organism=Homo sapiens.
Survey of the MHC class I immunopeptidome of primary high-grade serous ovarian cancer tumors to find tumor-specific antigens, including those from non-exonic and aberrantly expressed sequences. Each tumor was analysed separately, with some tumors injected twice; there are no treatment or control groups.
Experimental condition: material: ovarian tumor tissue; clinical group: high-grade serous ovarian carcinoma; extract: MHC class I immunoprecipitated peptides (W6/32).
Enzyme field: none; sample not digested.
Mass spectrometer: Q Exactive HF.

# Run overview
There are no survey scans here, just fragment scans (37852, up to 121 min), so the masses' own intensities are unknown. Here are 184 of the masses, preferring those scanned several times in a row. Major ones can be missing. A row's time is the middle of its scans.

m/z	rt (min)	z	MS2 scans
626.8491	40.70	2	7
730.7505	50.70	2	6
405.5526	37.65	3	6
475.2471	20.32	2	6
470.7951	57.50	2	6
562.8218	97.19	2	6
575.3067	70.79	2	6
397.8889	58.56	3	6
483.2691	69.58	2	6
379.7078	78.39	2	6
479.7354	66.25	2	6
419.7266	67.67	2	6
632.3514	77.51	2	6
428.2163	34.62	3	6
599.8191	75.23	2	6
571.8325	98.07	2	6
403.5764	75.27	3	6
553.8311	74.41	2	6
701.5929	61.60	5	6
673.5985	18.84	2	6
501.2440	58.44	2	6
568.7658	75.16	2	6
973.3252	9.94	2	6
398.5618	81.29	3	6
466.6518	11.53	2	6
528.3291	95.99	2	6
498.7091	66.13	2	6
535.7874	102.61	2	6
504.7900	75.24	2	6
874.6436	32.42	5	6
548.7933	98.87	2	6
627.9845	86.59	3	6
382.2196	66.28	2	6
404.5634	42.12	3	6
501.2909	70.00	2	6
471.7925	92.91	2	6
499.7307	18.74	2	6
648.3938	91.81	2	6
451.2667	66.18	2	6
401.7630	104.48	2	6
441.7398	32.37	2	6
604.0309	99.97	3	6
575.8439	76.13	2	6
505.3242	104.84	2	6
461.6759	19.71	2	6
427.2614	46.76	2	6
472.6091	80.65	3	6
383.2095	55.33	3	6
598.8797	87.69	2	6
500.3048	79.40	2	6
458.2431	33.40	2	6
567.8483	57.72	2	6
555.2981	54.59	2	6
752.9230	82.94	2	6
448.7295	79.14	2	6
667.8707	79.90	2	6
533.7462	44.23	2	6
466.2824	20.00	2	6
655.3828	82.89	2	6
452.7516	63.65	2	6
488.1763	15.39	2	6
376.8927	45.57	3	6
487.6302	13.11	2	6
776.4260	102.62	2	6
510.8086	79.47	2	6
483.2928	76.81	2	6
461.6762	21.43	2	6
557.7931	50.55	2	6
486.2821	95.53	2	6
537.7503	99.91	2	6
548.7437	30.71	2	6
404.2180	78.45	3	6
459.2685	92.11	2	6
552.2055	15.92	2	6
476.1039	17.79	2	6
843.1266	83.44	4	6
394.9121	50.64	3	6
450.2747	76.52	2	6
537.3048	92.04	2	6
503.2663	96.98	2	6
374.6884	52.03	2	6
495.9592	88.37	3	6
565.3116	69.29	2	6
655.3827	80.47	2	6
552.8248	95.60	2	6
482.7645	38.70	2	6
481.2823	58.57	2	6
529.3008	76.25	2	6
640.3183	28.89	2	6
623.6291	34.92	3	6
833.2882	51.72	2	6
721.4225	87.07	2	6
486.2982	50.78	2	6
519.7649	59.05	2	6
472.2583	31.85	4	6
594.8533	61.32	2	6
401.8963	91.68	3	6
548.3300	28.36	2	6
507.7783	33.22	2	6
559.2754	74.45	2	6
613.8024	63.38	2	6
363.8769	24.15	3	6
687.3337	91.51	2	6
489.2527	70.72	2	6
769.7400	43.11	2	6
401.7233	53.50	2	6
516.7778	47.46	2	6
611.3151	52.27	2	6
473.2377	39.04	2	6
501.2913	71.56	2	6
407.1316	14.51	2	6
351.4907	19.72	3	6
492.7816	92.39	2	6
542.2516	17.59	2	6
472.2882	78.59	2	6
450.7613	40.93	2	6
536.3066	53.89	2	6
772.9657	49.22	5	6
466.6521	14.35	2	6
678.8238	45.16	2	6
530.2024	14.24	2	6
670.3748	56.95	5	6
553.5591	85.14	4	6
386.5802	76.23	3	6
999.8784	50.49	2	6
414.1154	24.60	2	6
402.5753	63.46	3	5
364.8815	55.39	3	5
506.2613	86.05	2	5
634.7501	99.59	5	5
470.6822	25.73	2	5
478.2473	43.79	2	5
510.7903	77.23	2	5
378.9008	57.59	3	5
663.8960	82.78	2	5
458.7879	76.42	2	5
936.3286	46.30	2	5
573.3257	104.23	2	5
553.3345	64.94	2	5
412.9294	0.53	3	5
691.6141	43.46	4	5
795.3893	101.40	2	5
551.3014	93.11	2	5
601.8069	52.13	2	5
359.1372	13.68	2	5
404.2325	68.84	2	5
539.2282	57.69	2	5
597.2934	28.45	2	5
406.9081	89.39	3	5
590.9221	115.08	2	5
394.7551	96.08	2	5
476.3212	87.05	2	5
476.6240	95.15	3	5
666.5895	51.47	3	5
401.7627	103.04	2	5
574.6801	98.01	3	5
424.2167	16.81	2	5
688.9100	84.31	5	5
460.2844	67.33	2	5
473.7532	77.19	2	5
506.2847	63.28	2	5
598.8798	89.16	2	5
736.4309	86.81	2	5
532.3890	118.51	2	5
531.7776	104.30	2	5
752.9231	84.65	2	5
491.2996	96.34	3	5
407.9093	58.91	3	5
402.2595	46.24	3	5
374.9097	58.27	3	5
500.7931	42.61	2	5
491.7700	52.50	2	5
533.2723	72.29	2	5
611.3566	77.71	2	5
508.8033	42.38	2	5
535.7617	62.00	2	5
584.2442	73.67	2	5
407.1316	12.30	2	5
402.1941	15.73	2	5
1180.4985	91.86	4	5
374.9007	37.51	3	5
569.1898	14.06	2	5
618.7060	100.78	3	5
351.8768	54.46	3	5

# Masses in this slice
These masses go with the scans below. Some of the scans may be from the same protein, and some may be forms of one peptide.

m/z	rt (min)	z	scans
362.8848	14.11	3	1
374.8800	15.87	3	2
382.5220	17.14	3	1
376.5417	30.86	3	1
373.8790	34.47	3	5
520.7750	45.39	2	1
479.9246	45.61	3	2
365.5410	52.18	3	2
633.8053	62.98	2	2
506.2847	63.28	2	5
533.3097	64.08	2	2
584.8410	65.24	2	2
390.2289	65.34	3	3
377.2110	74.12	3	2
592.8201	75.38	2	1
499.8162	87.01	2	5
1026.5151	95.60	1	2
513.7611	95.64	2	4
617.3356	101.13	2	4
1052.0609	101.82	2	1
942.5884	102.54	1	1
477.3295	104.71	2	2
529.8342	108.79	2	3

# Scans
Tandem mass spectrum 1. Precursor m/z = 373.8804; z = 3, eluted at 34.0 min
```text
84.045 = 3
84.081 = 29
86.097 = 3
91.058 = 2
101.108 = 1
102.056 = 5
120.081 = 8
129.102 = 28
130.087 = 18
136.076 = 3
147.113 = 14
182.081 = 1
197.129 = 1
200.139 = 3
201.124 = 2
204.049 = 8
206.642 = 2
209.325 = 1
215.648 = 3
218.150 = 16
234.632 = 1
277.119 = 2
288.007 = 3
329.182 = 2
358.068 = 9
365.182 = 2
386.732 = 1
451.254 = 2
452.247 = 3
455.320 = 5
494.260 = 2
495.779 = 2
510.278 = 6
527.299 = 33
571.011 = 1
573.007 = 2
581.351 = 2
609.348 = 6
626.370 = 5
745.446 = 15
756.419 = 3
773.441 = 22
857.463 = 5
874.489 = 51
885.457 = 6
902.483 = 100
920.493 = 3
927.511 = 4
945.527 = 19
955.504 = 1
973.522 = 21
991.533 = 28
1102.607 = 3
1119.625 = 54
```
Peptide call: RVRDVFEAK (0.99)
Assignments:
- 902.483: b7
- 1119.625: prec
- 874.489: a7
- 527.299: b4
- 84.081: imm K-17
- 129.102: y1-18
- 773.441: b6
- 973.522: b8
- 945.527: a8
- 130.087: y1-17
- 218.150: y2
- 745.446: a6
- 147.113: y1
- 609.348: b5-17
- 885.457: b7-17
- 510.278: b4-17
- 102.056: imm E
- 626.370: b5
- 756.419: b6-17
- 200.139: y2-18
- 84.045: imm E-18
- 494.260: y4
- 277.119: internal-FE
- 206.642: b3^2+
- 201.124: y2-17
- 329.182: y3-18
- 101.108: imm K
- 955.504: b8-18

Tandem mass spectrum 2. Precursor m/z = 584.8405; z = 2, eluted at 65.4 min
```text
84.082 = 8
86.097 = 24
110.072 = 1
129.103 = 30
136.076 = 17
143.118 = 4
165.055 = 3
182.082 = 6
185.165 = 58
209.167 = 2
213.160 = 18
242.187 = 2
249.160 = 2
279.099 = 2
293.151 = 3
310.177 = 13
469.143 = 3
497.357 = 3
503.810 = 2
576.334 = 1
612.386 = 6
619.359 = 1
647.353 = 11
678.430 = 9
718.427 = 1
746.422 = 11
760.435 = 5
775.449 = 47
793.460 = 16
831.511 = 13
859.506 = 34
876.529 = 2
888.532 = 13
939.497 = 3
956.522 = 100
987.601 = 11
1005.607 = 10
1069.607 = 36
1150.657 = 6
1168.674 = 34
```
Peptide call: VLYDRVLKY (0.99)
Assignments:
- 956.522: y7
- 185.165: a2
- 775.449: y6-18
- 1069.607: y8
- 1168.674: prec
- 859.506: b7
- 86.097: imm L/I
- 213.160: b2
- 136.076: imm Y
- 793.460: y6
- 831.511: a7
- 310.177: y2
- 987.601: b8
- 647.353: b5
- 746.422: b6
- 678.430: y5
- 84.082: imm K-17
- 182.082: y1
- 497.357: internal-RVLK
- 939.497: y7-17
- 293.151: y2-17
- 242.187: internal-LK
- 279.099: internal-YD
- 576.334: prec-17^2+
- 718.427: a6
- 619.359: a5

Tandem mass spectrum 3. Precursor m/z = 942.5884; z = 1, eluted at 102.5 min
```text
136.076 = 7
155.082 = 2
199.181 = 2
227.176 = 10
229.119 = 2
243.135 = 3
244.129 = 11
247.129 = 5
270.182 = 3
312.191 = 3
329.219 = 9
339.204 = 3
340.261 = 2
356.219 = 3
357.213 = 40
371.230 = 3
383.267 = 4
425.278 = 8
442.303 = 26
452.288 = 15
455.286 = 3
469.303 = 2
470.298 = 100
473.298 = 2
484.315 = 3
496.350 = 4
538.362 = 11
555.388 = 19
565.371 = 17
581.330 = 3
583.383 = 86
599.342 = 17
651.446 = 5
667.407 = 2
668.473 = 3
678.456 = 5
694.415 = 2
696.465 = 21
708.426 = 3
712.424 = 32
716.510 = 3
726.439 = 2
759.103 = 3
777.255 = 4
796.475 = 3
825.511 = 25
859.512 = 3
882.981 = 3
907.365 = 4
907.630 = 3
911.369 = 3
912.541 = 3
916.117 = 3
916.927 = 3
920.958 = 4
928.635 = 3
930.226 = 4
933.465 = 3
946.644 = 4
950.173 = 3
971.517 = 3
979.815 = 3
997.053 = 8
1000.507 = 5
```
Peptide call: LDKILELV (0.75) / ILSGVILEV (0.15)
The fragments do not clearly separate these candidates.
Assignments, assuming the first:
- 470.298: b4
- 583.383: b5
- 357.213: b3
- 712.424: b6
- 442.303: a4
- 825.511: b7
- 696.465: y6-18
- 555.388: a5
- 565.371: b5-18
- 452.288: b4-18
- 244.129: internal-DK
- 227.176: internal-IL
- 329.219: a3
- 356.219: internal-ILE
- 484.315: internal-KILE
- 455.286: y4-18
- 243.135: internal-LE
- 469.303: internal-ILEL
- 694.415: b6-18
- 473.298: y4
- 199.181: internal-IL-28
- 229.119: b2

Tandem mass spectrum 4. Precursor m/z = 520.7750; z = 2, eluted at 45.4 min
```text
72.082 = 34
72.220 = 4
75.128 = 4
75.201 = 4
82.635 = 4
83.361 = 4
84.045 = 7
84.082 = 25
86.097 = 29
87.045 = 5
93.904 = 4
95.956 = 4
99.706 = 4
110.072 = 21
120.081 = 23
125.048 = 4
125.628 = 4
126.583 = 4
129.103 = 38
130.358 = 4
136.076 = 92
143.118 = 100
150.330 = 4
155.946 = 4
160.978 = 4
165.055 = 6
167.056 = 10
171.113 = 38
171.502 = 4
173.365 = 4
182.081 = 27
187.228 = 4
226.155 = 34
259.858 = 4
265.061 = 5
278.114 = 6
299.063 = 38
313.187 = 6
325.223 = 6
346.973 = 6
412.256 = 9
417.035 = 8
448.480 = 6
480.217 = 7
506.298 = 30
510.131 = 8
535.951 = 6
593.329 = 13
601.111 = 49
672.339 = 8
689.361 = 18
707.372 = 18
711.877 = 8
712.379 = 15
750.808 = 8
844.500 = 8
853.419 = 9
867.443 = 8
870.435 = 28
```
Peptide call: AVYNSPKVY (0.99)
Assignments:
- 143.118: a2
- 136.076: imm Y
- 171.113: b2
- 72.082: imm V
- 226.155: internal-PK
- 506.298: y4
- 870.435: y7
- 182.081: y1
- 84.082: imm K-17
- 707.372: y6
- 689.361: y6-18
- 593.329: y5
- 412.256: internal-SPKV
- 325.223: internal-PKV
- 278.114: internal-YN
- 313.187: internal-SPK

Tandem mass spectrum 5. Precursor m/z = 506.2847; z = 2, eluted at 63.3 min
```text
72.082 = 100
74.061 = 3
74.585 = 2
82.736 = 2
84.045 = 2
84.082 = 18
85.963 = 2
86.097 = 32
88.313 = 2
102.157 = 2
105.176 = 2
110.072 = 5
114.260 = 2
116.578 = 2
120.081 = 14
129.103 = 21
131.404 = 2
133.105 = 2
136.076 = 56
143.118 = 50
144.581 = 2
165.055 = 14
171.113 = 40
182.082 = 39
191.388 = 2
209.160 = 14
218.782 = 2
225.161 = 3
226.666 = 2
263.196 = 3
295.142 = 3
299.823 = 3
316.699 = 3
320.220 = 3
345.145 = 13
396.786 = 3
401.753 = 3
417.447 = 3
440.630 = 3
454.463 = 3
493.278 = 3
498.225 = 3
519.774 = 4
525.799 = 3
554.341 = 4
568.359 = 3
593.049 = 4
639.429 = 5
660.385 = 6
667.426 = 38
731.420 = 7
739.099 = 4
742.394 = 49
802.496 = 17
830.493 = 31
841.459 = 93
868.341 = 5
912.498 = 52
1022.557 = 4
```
Peptide call: VAVGRALYY (0.99)
Assignments:
- 72.082: imm V
- 841.459: y7
- 136.076: imm Y
- 912.498: y8
- 143.118: a2
- 742.394: y6
- 171.113: b2
- 182.082: y1
- 667.426: b7
- 86.097: imm L/I
- 830.493: b8
- 802.496: a8
- 345.145: y2
- 639.429: a7
- 554.341: b6

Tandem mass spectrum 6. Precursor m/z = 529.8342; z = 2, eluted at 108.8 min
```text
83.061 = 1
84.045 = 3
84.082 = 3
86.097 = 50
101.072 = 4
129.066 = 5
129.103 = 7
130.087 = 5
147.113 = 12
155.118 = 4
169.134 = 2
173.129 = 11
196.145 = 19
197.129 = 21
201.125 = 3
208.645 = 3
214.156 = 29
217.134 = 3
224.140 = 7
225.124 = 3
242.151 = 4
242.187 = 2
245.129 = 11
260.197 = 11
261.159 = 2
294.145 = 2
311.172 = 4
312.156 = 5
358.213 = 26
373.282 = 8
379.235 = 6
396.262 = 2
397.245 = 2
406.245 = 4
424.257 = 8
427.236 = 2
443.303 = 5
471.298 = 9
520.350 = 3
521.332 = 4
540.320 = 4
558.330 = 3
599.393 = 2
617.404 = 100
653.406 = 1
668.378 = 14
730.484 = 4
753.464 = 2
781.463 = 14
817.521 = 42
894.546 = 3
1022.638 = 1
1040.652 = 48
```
Peptide call: QISIPFLLK (0.99)
Assignments:
- 617.404: y5
- 86.097: imm L/I
- 817.521: y7
- 214.156: a2
- 358.213: internal-IPF
- 781.463: b7-18
- 668.378: b6-18
- 147.113: y1
- 173.129: internal-IS-28
- 245.129: internal-PF
- 260.197: y2
- 471.298: internal-IPFL
- 373.282: y3
- 424.257: b4-18
- 129.103: y1-18
- 224.140: b2-18
- 312.156: b3-17
- 130.087: y1-17
- 730.484: y6
- 311.172: b3-18
- 242.151: b2
- 101.072: a1
- 894.546: b8-18
- 84.045: imm Q-17
- 217.134: internal-PF-28
- 84.082: imm K-17
- 225.124: b2-17
- 520.350: y4
- 201.125: internal-IS
- 242.187: y2-18
- 261.159: internal-FL

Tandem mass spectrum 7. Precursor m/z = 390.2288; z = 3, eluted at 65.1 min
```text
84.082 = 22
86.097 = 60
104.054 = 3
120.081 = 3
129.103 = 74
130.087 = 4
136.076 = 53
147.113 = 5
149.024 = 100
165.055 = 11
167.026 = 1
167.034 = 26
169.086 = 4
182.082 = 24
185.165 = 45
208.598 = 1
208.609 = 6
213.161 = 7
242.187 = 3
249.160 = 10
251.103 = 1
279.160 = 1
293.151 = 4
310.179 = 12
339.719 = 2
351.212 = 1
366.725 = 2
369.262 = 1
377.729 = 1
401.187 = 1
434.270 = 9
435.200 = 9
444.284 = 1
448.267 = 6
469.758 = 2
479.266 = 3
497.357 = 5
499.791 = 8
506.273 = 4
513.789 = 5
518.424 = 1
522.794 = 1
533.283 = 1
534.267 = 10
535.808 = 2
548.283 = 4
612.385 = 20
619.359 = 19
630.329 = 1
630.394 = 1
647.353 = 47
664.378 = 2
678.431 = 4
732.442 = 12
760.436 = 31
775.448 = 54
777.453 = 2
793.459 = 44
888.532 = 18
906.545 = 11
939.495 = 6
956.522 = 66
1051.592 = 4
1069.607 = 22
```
The same neutral mass as scan 2, in a different charge state and at about the same time. The peaks in common include scan 2's b2, b5, y1, y2, y5, y6, y7 and y8.
Peptide call: VLYDRVLKY (0.99)
Assignments:
- 956.522: y7
- 86.097: imm L/I
- 775.448: y6-18
- 136.076: imm Y
- 647.353: b5
- 185.165: a2
- 793.459: y6
- 182.082: y1
- 84.082: imm K-17
- 1069.607: y8
- 619.359: a5
- 310.179: y2
- 534.267: internal-YDRV
- 435.200: internal-YDR
- 213.161: b2
- 939.495: y7-17
- 497.357: internal-RVLK
- 1051.592: y8-18
- 678.431: y5
- 548.283: internal-LYDR
- 293.151: y2-17
- 242.187: internal-LK
- 469.758: y7-18^2+
- 339.719: y5^2+
- 369.262: internal-RVL
- 630.329: b5-17

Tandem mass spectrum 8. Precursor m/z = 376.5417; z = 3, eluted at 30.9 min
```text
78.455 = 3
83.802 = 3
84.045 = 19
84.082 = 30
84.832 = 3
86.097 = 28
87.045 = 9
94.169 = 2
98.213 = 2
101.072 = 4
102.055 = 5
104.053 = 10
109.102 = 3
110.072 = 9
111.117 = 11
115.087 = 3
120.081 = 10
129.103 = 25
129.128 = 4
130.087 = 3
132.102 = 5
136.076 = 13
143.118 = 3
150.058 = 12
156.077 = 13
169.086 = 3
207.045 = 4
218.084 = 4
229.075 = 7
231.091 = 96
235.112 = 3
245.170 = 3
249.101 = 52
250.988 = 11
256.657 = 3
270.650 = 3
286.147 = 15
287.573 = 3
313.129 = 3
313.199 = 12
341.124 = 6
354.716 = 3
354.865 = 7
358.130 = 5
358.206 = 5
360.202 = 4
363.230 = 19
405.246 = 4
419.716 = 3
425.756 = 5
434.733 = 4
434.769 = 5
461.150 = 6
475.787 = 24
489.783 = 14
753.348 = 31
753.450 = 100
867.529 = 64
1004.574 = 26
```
Peptide call: ARQRIQPQM (0.99)
Assignments:
- 753.450: b6
- 86.097: imm L/I
- 84.045: imm Q-17
- 489.783: b8^2+
- 313.199: b5^2+
- 150.058: y1
- 104.053: imm M
- 425.756: b7^2+
- 101.072: imm Q
- 256.657: b4^2+

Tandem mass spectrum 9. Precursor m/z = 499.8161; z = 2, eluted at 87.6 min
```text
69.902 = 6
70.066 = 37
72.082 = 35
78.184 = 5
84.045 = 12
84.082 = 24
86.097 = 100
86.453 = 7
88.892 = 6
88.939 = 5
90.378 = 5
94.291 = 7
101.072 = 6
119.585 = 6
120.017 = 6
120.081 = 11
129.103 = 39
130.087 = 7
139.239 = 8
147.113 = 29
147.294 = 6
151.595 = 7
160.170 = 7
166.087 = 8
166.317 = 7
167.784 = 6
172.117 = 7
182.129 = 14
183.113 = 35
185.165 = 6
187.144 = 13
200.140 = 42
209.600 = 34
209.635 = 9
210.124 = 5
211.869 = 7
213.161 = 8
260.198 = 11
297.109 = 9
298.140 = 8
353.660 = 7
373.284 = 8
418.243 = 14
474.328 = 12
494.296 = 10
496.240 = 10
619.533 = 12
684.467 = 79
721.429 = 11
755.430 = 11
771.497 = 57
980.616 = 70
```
Peptide call: QVSPLTLLK (0.99)
Assignments:
- 86.097: imm L/I
- 684.467: y6
- 771.497: y7
- 200.140: a2
- 129.103: y1-18
- 70.066: imm P
- 72.082: imm V
- 147.113: y1
- 84.082: imm K-17
- 84.045: imm Q-17
- 474.328: y4
- 721.429: b7-18
- 260.198: y2
- 298.140: b3-17
- 373.284: y3
- 130.087: y1-17
- 101.072: a1
- 210.124: b2-18

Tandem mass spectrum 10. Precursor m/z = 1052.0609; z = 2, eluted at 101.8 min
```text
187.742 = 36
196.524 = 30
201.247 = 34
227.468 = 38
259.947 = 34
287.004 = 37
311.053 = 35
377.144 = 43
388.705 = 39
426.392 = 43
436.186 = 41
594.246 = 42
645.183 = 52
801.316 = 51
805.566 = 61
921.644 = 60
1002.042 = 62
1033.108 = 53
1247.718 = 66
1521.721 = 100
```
Peptide call: no reliable match

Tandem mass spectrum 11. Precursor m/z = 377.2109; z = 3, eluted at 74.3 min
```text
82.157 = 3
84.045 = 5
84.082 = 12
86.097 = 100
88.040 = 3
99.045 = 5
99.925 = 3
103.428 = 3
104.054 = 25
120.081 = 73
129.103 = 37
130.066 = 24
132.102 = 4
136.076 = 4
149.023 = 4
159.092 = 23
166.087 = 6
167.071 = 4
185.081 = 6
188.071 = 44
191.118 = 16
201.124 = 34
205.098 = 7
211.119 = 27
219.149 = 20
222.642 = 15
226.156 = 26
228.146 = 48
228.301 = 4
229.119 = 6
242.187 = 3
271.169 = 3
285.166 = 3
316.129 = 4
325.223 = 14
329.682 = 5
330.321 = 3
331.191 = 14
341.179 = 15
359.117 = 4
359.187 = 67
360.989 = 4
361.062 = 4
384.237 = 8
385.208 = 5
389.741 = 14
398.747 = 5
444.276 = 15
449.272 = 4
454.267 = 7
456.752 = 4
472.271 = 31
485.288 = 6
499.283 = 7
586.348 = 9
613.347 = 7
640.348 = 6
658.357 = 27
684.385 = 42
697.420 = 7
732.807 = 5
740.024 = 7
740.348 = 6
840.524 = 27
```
Peptide call: ARMIPKVEW (0.99)
Assignments:
- 86.097: imm L/I
- 359.187: b3
- 228.146: b2
- 201.124: internal-VE-28
- 472.271: b4
- 658.357: y5
- 211.119: b2-17
- 226.156: internal-PK
- 104.054: imm M
- 159.092: imm W
- 341.179: b3-18
- 444.276: a4
- 331.191: a3
- 389.741: b7-18^2+
- 325.223: internal-PKV
- 84.082: imm K-17
- 697.420: b6
- 205.098: y1
- 454.267: internal-PKVE
- 640.348: y5-18
- 229.119: internal-VE
- 329.682: y5^2+
- 84.045: imm E-18
- 398.747: b7^2+
- 316.129: y2-18
- 285.166: b5^2+

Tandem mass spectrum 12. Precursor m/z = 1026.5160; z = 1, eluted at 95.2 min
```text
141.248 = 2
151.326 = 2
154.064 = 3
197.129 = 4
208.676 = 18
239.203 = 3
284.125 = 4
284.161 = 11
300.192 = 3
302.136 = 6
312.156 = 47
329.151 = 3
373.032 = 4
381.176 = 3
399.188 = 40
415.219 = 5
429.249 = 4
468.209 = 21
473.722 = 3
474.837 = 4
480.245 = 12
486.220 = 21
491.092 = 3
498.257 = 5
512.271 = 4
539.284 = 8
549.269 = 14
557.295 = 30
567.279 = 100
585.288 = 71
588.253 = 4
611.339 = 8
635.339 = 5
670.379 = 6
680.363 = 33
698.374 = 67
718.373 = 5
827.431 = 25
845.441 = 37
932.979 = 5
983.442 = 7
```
Peptide call: SPVDSVLFY (0.99)
Assignments:
- 567.279: b6-18
- 585.288: b6
- 698.374: b7
- 312.156: internal-PVD
- 399.188: b4
- 845.441: b8
- 680.363: b7-18
- 557.295: a6
- 827.431: b8-18
- 486.220: b5
- 468.209: b5-18
- 284.161: b3
- 611.339: internal-PVDSVL
- 670.379: a7
- 302.136: internal-VDS
- 498.257: internal-PVDSV
- 415.219: internal-DSVL
- 284.125: internal-VDS-18
- 197.129: internal-PV
- 300.192: internal-SVL
- 381.176: b4-18
- 329.151: y2

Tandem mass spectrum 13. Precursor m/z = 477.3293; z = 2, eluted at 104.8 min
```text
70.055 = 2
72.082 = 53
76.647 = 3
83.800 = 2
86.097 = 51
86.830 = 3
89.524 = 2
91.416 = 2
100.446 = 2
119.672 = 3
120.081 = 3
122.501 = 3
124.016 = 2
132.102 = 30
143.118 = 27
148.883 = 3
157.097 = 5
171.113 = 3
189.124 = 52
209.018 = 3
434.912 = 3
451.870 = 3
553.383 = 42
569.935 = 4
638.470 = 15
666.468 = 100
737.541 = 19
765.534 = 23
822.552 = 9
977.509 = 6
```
Peptide call: VRALILVGL (0.80)
Assignments:
- 666.468: b6
- 72.082: imm V
- 189.124: y2
- 86.097: imm L/I
- 553.383: b5
- 132.102: y1
- 765.534: b7
- 737.541: a7
- 638.470: a6
- 822.552: b8
- 157.097: internal-VG
- 171.113: y2-18

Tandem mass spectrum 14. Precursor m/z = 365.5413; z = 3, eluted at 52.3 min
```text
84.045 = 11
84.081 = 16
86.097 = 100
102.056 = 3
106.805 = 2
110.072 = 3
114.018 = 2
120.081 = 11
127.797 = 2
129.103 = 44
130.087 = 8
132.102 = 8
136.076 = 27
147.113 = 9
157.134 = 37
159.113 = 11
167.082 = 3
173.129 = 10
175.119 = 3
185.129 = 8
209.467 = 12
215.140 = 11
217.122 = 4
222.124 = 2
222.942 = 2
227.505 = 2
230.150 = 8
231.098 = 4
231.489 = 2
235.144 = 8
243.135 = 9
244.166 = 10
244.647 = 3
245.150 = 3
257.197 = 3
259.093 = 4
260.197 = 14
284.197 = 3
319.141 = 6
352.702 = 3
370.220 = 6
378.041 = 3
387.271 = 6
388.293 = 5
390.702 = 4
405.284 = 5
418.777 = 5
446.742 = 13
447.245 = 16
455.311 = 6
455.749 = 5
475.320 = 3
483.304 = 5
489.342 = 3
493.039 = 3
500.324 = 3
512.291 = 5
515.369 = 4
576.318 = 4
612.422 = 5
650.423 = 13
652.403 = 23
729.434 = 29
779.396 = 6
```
Peptide call: ALEEYTKKL (0.99)
Assignments:
- 86.097: imm L/I
- 157.134: a2
- 136.076: imm Y
- 652.403: y5
- 84.081: imm K-17
- 260.197: y2
- 446.742: y7-18^2+
- 84.045: imm E-18
- 215.140: internal-LE-28
- 243.135: internal-LE
- 132.102: y1
- 230.150: internal-TK
- 185.129: b2
- 455.749: y7^2+
- 512.291: y8^2+
- 388.293: y3
- 259.093: internal-EE
- 231.098: internal-EE-28
- 489.342: y4
- 102.056: imm E
- 257.197: internal-KK

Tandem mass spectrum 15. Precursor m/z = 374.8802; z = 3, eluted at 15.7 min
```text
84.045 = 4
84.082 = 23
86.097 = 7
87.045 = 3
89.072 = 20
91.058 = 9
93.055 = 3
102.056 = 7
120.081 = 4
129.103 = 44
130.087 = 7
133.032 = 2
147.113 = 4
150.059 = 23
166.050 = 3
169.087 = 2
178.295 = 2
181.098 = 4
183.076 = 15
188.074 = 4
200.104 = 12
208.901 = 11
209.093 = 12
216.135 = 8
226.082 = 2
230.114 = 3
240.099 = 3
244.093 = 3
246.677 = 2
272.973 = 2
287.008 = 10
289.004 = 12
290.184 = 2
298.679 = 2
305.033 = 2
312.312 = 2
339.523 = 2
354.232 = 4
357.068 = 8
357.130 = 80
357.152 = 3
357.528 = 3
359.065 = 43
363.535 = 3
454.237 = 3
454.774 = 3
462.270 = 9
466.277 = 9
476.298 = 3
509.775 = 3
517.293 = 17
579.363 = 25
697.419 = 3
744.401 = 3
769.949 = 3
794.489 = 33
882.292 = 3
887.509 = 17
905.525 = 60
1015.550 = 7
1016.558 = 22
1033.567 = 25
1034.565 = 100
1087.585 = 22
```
Peptide call: AQESKIRYK (0.99)
Assignments:
- 1034.565: y8-17
- 905.525: y7-18
- 129.103: y1-18
- 794.489: y6
- 579.363: y4
- 84.082: imm K-17
- 517.293: y8-18^2+
- 183.076: b2-17
- 200.104: b2
- 462.270: y7^2+
- 466.277: y3
- 216.135: internal-SK
- 86.097: imm L/I
- 130.087: y1-17
- 102.056: imm E
- 354.232: y5^2+
- 84.045: imm E-18
- 147.113: y1
- 290.184: y4^2+

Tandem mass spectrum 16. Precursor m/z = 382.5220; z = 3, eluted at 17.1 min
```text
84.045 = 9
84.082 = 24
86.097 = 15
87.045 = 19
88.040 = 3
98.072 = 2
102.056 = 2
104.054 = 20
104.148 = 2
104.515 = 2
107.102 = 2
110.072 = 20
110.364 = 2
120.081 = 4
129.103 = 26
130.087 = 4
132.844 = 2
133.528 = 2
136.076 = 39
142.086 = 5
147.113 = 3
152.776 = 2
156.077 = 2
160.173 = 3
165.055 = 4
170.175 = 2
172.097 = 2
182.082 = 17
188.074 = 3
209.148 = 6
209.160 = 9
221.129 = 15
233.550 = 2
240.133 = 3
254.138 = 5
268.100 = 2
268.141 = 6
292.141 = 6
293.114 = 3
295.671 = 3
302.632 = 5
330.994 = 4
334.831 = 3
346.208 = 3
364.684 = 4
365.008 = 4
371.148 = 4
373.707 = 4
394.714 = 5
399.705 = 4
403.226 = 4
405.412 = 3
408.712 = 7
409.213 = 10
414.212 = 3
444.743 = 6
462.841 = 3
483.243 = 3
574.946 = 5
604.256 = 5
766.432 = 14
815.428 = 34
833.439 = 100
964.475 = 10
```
Peptide call: QREKPGHMY (0.95)
Assignments:
- 833.439: b7
- 136.076: imm Y
- 815.428: b7-18
- 84.082: imm K-17
- 110.072: imm H
- 104.054: imm M
- 182.082: y1
- 964.475: b8
- 84.045: imm E-18
- 408.712: b7-17^2+
- 292.141: internal-PGH
- 268.141: b2-17
- 604.256: y5
- 302.632: y5^2+
- 414.212: b3
- 102.056: imm E

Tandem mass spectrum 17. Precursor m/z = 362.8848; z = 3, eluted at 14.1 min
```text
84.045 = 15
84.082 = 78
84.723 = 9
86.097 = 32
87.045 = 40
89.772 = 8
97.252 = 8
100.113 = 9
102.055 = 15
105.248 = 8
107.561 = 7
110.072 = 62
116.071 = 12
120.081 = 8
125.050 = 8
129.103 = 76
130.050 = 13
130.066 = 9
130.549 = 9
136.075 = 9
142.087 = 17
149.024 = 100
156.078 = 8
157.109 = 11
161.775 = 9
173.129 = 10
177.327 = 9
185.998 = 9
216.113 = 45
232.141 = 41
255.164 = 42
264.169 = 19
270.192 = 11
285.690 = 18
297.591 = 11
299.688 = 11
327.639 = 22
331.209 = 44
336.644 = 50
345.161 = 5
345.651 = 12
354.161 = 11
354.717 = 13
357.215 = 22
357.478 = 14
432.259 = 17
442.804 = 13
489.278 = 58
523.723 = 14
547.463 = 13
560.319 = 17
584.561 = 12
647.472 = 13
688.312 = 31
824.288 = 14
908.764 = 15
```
Peptide call: RLKEAGTVGR (0.99)
Assignments:
- 84.082: imm K-17
- 489.278: y5
- 331.209: y3
- 255.164: b4-18^2+
- 232.141: y2
- 86.097: imm L/I
- 264.169: b4^2+
- 432.259: y4
- 560.319: y6
- 84.045: imm E-18
- 102.055: imm E
- 299.688: b5^2+
- 270.192: b2
- 157.109: y1-18

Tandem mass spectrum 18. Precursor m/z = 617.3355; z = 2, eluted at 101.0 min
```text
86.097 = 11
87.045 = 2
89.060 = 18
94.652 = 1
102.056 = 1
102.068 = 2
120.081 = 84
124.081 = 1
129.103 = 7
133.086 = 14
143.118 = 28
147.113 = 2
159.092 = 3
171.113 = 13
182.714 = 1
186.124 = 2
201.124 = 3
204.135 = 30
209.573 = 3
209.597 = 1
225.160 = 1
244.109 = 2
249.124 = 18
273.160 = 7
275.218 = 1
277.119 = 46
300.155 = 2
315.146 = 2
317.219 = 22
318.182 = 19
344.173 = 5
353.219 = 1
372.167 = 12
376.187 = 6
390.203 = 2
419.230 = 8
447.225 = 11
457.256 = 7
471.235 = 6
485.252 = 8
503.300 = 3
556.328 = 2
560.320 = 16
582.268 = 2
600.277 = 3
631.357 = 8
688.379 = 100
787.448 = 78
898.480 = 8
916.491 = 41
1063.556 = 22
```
Peptide call: GLFEVGAGWIGK (0.99)
Assignments:
- 688.379: y7
- 120.081: imm F
- 787.448: y8
- 277.119: internal-FE
- 916.491: y9
- 204.135: y2
- 143.118: a2
- 317.219: y3
- 1063.556: y10
- 318.182: b3
- 249.124: internal-FE-28
- 560.320: y5
- 171.113: b2
- 372.167: internal-GAGW
- 86.097: imm L/I
- 447.225: b4
- 419.230: a4
- 898.480: y9-18
- 631.357: y6
- 129.103: y1-18
- 376.187: internal-FEV
- 503.300: y4
- 159.092: imm W
- 315.146: internal-AGW
- 390.203: internal-LFE
- 186.124: y2-18
- 147.113: y1
- 244.109: internal-GW
- 102.056: imm E

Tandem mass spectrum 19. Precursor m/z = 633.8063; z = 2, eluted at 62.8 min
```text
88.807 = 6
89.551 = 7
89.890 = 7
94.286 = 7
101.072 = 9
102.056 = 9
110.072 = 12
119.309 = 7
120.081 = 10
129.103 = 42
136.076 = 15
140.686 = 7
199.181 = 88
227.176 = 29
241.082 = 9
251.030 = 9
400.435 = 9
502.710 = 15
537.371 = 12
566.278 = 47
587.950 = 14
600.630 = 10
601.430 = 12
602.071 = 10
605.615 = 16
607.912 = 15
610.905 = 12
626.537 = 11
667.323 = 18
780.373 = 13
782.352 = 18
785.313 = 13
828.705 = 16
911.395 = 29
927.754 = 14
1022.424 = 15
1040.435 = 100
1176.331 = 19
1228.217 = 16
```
Peptide call: LLEEDTPRYM (0.99)
Assignments:
- 1040.435: y8
- 199.181: a2
- 566.278: y4
- 227.176: b2
- 911.395: y7
- 667.323: y5
- 782.352: y6
- 136.076: imm Y
- 1022.424: y8-18
- 780.373: b7-18
- 102.056: imm E

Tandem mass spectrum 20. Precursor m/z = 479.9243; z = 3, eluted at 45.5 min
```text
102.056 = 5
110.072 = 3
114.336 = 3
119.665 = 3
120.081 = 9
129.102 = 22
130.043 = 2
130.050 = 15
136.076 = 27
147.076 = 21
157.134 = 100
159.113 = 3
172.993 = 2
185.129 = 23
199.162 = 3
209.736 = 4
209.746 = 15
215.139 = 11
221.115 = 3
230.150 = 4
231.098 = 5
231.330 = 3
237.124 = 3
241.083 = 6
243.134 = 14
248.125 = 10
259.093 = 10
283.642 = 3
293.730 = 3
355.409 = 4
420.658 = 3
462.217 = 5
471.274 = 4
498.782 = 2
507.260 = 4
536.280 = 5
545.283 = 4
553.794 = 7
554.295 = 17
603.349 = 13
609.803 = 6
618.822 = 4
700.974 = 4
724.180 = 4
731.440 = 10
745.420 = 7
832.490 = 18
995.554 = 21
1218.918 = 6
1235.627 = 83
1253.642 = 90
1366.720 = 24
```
Against scan 14, this peptide measures about 343.15 Da heavier. Recurring here: scan 14's b2. Moved by the same mass: that scan's y2 to 603.349 (y5 here), y3 to 731.440 (y6 here), y4 to 832.490 (y7 here), y5 to 995.554 (y8 here).
Peptide call: ALEEYTKKLNTQ (0.99)
Assignments:
- 157.134: a2
- 1253.642: y10
- 1235.627: y10-18
- 136.076: imm Y
- 1366.720: y11
- 185.129: b2
- 147.076: y1
- 995.554: y8
- 832.490: y7
- 554.295: y9-17^2+
- 130.050: y1-17
- 243.134: internal-LE
- 603.349: y5
- 215.139: internal-LE-28
- 259.093: internal-EE
- 731.440: y6
- 248.125: y2
- 553.794: y9-18^2+
- 241.083: internal-EE-18
- 231.098: y2-17
- 102.056: imm E
- 230.150: internal-TK

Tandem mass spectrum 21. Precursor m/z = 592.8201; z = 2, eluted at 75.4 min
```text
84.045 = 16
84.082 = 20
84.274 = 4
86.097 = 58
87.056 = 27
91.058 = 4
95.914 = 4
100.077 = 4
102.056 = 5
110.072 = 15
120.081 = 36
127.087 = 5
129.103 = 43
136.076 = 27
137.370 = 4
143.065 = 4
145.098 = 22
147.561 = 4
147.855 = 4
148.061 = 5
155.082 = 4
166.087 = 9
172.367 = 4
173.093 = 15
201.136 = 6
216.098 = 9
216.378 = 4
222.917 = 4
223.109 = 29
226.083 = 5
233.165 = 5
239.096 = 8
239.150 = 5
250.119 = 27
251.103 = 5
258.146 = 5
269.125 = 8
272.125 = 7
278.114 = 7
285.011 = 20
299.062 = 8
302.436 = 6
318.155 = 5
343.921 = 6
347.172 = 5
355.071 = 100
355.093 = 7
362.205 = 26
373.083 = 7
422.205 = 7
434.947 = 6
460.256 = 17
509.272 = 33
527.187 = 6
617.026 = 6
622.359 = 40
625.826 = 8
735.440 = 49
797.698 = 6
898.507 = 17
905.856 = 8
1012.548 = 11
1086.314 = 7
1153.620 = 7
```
Peptide call: ATNYLIFSQK (0.99)
Assignments:
- 86.097: imm L/I
- 735.440: y6
- 129.103: y1-18
- 622.359: y5
- 120.081: imm F
- 509.272: y4
- 87.056: imm N
- 136.076: imm Y
- 362.205: y3
- 145.098: a2
- 84.082: imm K-17
- 898.507: y7
- 84.045: imm Q-17
- 173.093: b2
- 1012.548: y8
- 269.125: b3-18
- 258.146: y2-17
- 155.082: b2-18

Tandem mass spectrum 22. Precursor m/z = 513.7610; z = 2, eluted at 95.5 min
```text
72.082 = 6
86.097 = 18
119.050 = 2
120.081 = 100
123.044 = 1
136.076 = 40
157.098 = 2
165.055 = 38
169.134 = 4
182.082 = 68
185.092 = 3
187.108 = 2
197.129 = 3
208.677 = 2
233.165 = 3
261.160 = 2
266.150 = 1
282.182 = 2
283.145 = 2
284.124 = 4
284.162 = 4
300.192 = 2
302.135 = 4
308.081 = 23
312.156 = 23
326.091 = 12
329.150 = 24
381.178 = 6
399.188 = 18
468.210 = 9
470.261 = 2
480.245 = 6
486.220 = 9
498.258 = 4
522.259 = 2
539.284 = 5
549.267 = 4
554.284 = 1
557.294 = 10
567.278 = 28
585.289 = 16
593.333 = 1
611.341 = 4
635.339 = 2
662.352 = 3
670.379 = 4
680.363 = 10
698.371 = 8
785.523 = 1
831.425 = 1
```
Same neutral mass as scan 12, in a different charge state and at about the same time. Recurring here: scan 12's b3, b4, b5, b6, b7 and y2.
Peptide call: SPVDSVLFY (0.99)
Assignments:
- 120.081: imm F
- 182.082: y1
- 136.076: imm Y
- 567.278: b6-18
- 329.150: y2
- 312.156: internal-PVD
- 399.188: b4
- 86.097: imm L/I
- 585.289: b6
- 680.363: b7-18
- 557.294: a6
- 468.210: b5-18
- 486.220: b5
- 698.371: b7
- 72.082: imm V
- 381.178: b4-18
- 302.135: internal-VDS
- 498.258: internal-PVDSV
- 284.124: internal-VDS-18
- 611.341: internal-PVDSVL
- 169.134: internal-PV-28
- 284.162: b3
- 670.379: a7
- 197.129: internal-PV
- 233.165: internal-LF-28
- 185.092: b2
- 261.160: internal-LF
- 300.192: internal-SVL
- 282.182: internal-SVL-18
- 157.098: a2
- 187.108: internal-SV
- 266.150: b3-18

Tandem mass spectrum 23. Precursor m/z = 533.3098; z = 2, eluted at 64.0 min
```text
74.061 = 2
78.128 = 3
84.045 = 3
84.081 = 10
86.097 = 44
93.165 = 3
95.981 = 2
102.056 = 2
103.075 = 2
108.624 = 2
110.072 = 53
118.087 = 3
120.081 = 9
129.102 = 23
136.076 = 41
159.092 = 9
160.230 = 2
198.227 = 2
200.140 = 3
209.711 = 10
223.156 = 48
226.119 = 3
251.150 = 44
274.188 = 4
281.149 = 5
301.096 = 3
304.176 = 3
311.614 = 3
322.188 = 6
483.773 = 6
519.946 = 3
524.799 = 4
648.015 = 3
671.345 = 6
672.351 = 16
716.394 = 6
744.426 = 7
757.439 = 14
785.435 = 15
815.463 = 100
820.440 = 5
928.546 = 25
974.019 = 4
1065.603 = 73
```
Peptide call: HLAEVLERV (0.85)
Assignments:
- 815.463: y7
- 1065.603: prec
- 110.072: imm H
- 223.156: a2
- 251.150: b2
- 86.097: imm L/I
- 928.546: y8
- 744.426: y6
- 322.188: b3
- 274.188: y2
- 84.045: imm E-18
- 226.119: b4^2+
- 118.087: y1
- 304.176: b3-18
- 102.056: imm E

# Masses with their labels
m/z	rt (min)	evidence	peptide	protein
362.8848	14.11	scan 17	RLKEAGTVGR	FN3KRP
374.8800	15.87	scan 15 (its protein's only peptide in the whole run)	AQESKIRYK	ESYT2 (rests on one peptide)
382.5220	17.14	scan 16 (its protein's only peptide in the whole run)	QREKPGHMY	MS4A7 (rests on one peptide)
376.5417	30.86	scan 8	ARQRIQPQM	FN3KRP
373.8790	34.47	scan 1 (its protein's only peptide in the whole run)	RVRDVFEAK	IMPDH2 (rests on one peptide)
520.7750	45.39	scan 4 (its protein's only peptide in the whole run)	AVYNSPKVY	OLFML1 (rests on one peptide)
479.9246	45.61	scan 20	ALEEYTKKLNTQ	APOA1
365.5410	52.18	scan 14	ALEEYTKKL	APOA1
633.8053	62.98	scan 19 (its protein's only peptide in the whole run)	LLEEDTPRYM	SVIL (rests on one peptide)
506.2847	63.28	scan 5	VAVGRALYY	DDB1
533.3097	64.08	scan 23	HLAEVLERV	-
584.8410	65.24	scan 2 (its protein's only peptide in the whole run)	VLYDRVLKY	SRP68 (rests on one peptide)
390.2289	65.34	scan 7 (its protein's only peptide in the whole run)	VLYDRVLKY	SRP68 (rests on one peptide)
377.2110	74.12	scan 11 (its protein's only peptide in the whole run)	ARMIPKVEW	TRMT112 (rests on one peptide)
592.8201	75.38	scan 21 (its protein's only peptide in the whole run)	ATNYLIFSQK	RHOBTB3 (rests on one peptide)
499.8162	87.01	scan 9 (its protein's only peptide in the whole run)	QVSPLTLLK	SERPINF2 (rests on one peptide)
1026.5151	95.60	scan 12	SPVDSVLFY	CTNNB1
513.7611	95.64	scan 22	SPVDSVLFY	CTNNB1
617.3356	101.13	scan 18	GLFEVGAGWIGK	HSD17B4
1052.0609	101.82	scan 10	no label	-
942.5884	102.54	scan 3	LDKILELV (uncertain)	-
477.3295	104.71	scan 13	VRALILVGL (uncertain)	-
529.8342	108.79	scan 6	QISIPFLLK	NIBAN2

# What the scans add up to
- Scans 8 and 17: 2 peptides of Ketosamine-3-kinase (FN3KRP, Q9HA64). These scans cover residues 121-130 and 169-177 of its 309 residues.
- Scans 14 and 20: 2 peptides of Apolipoprotein A-I (APOA1, P02647). These scans cover residues 256-267 of its 267 residues.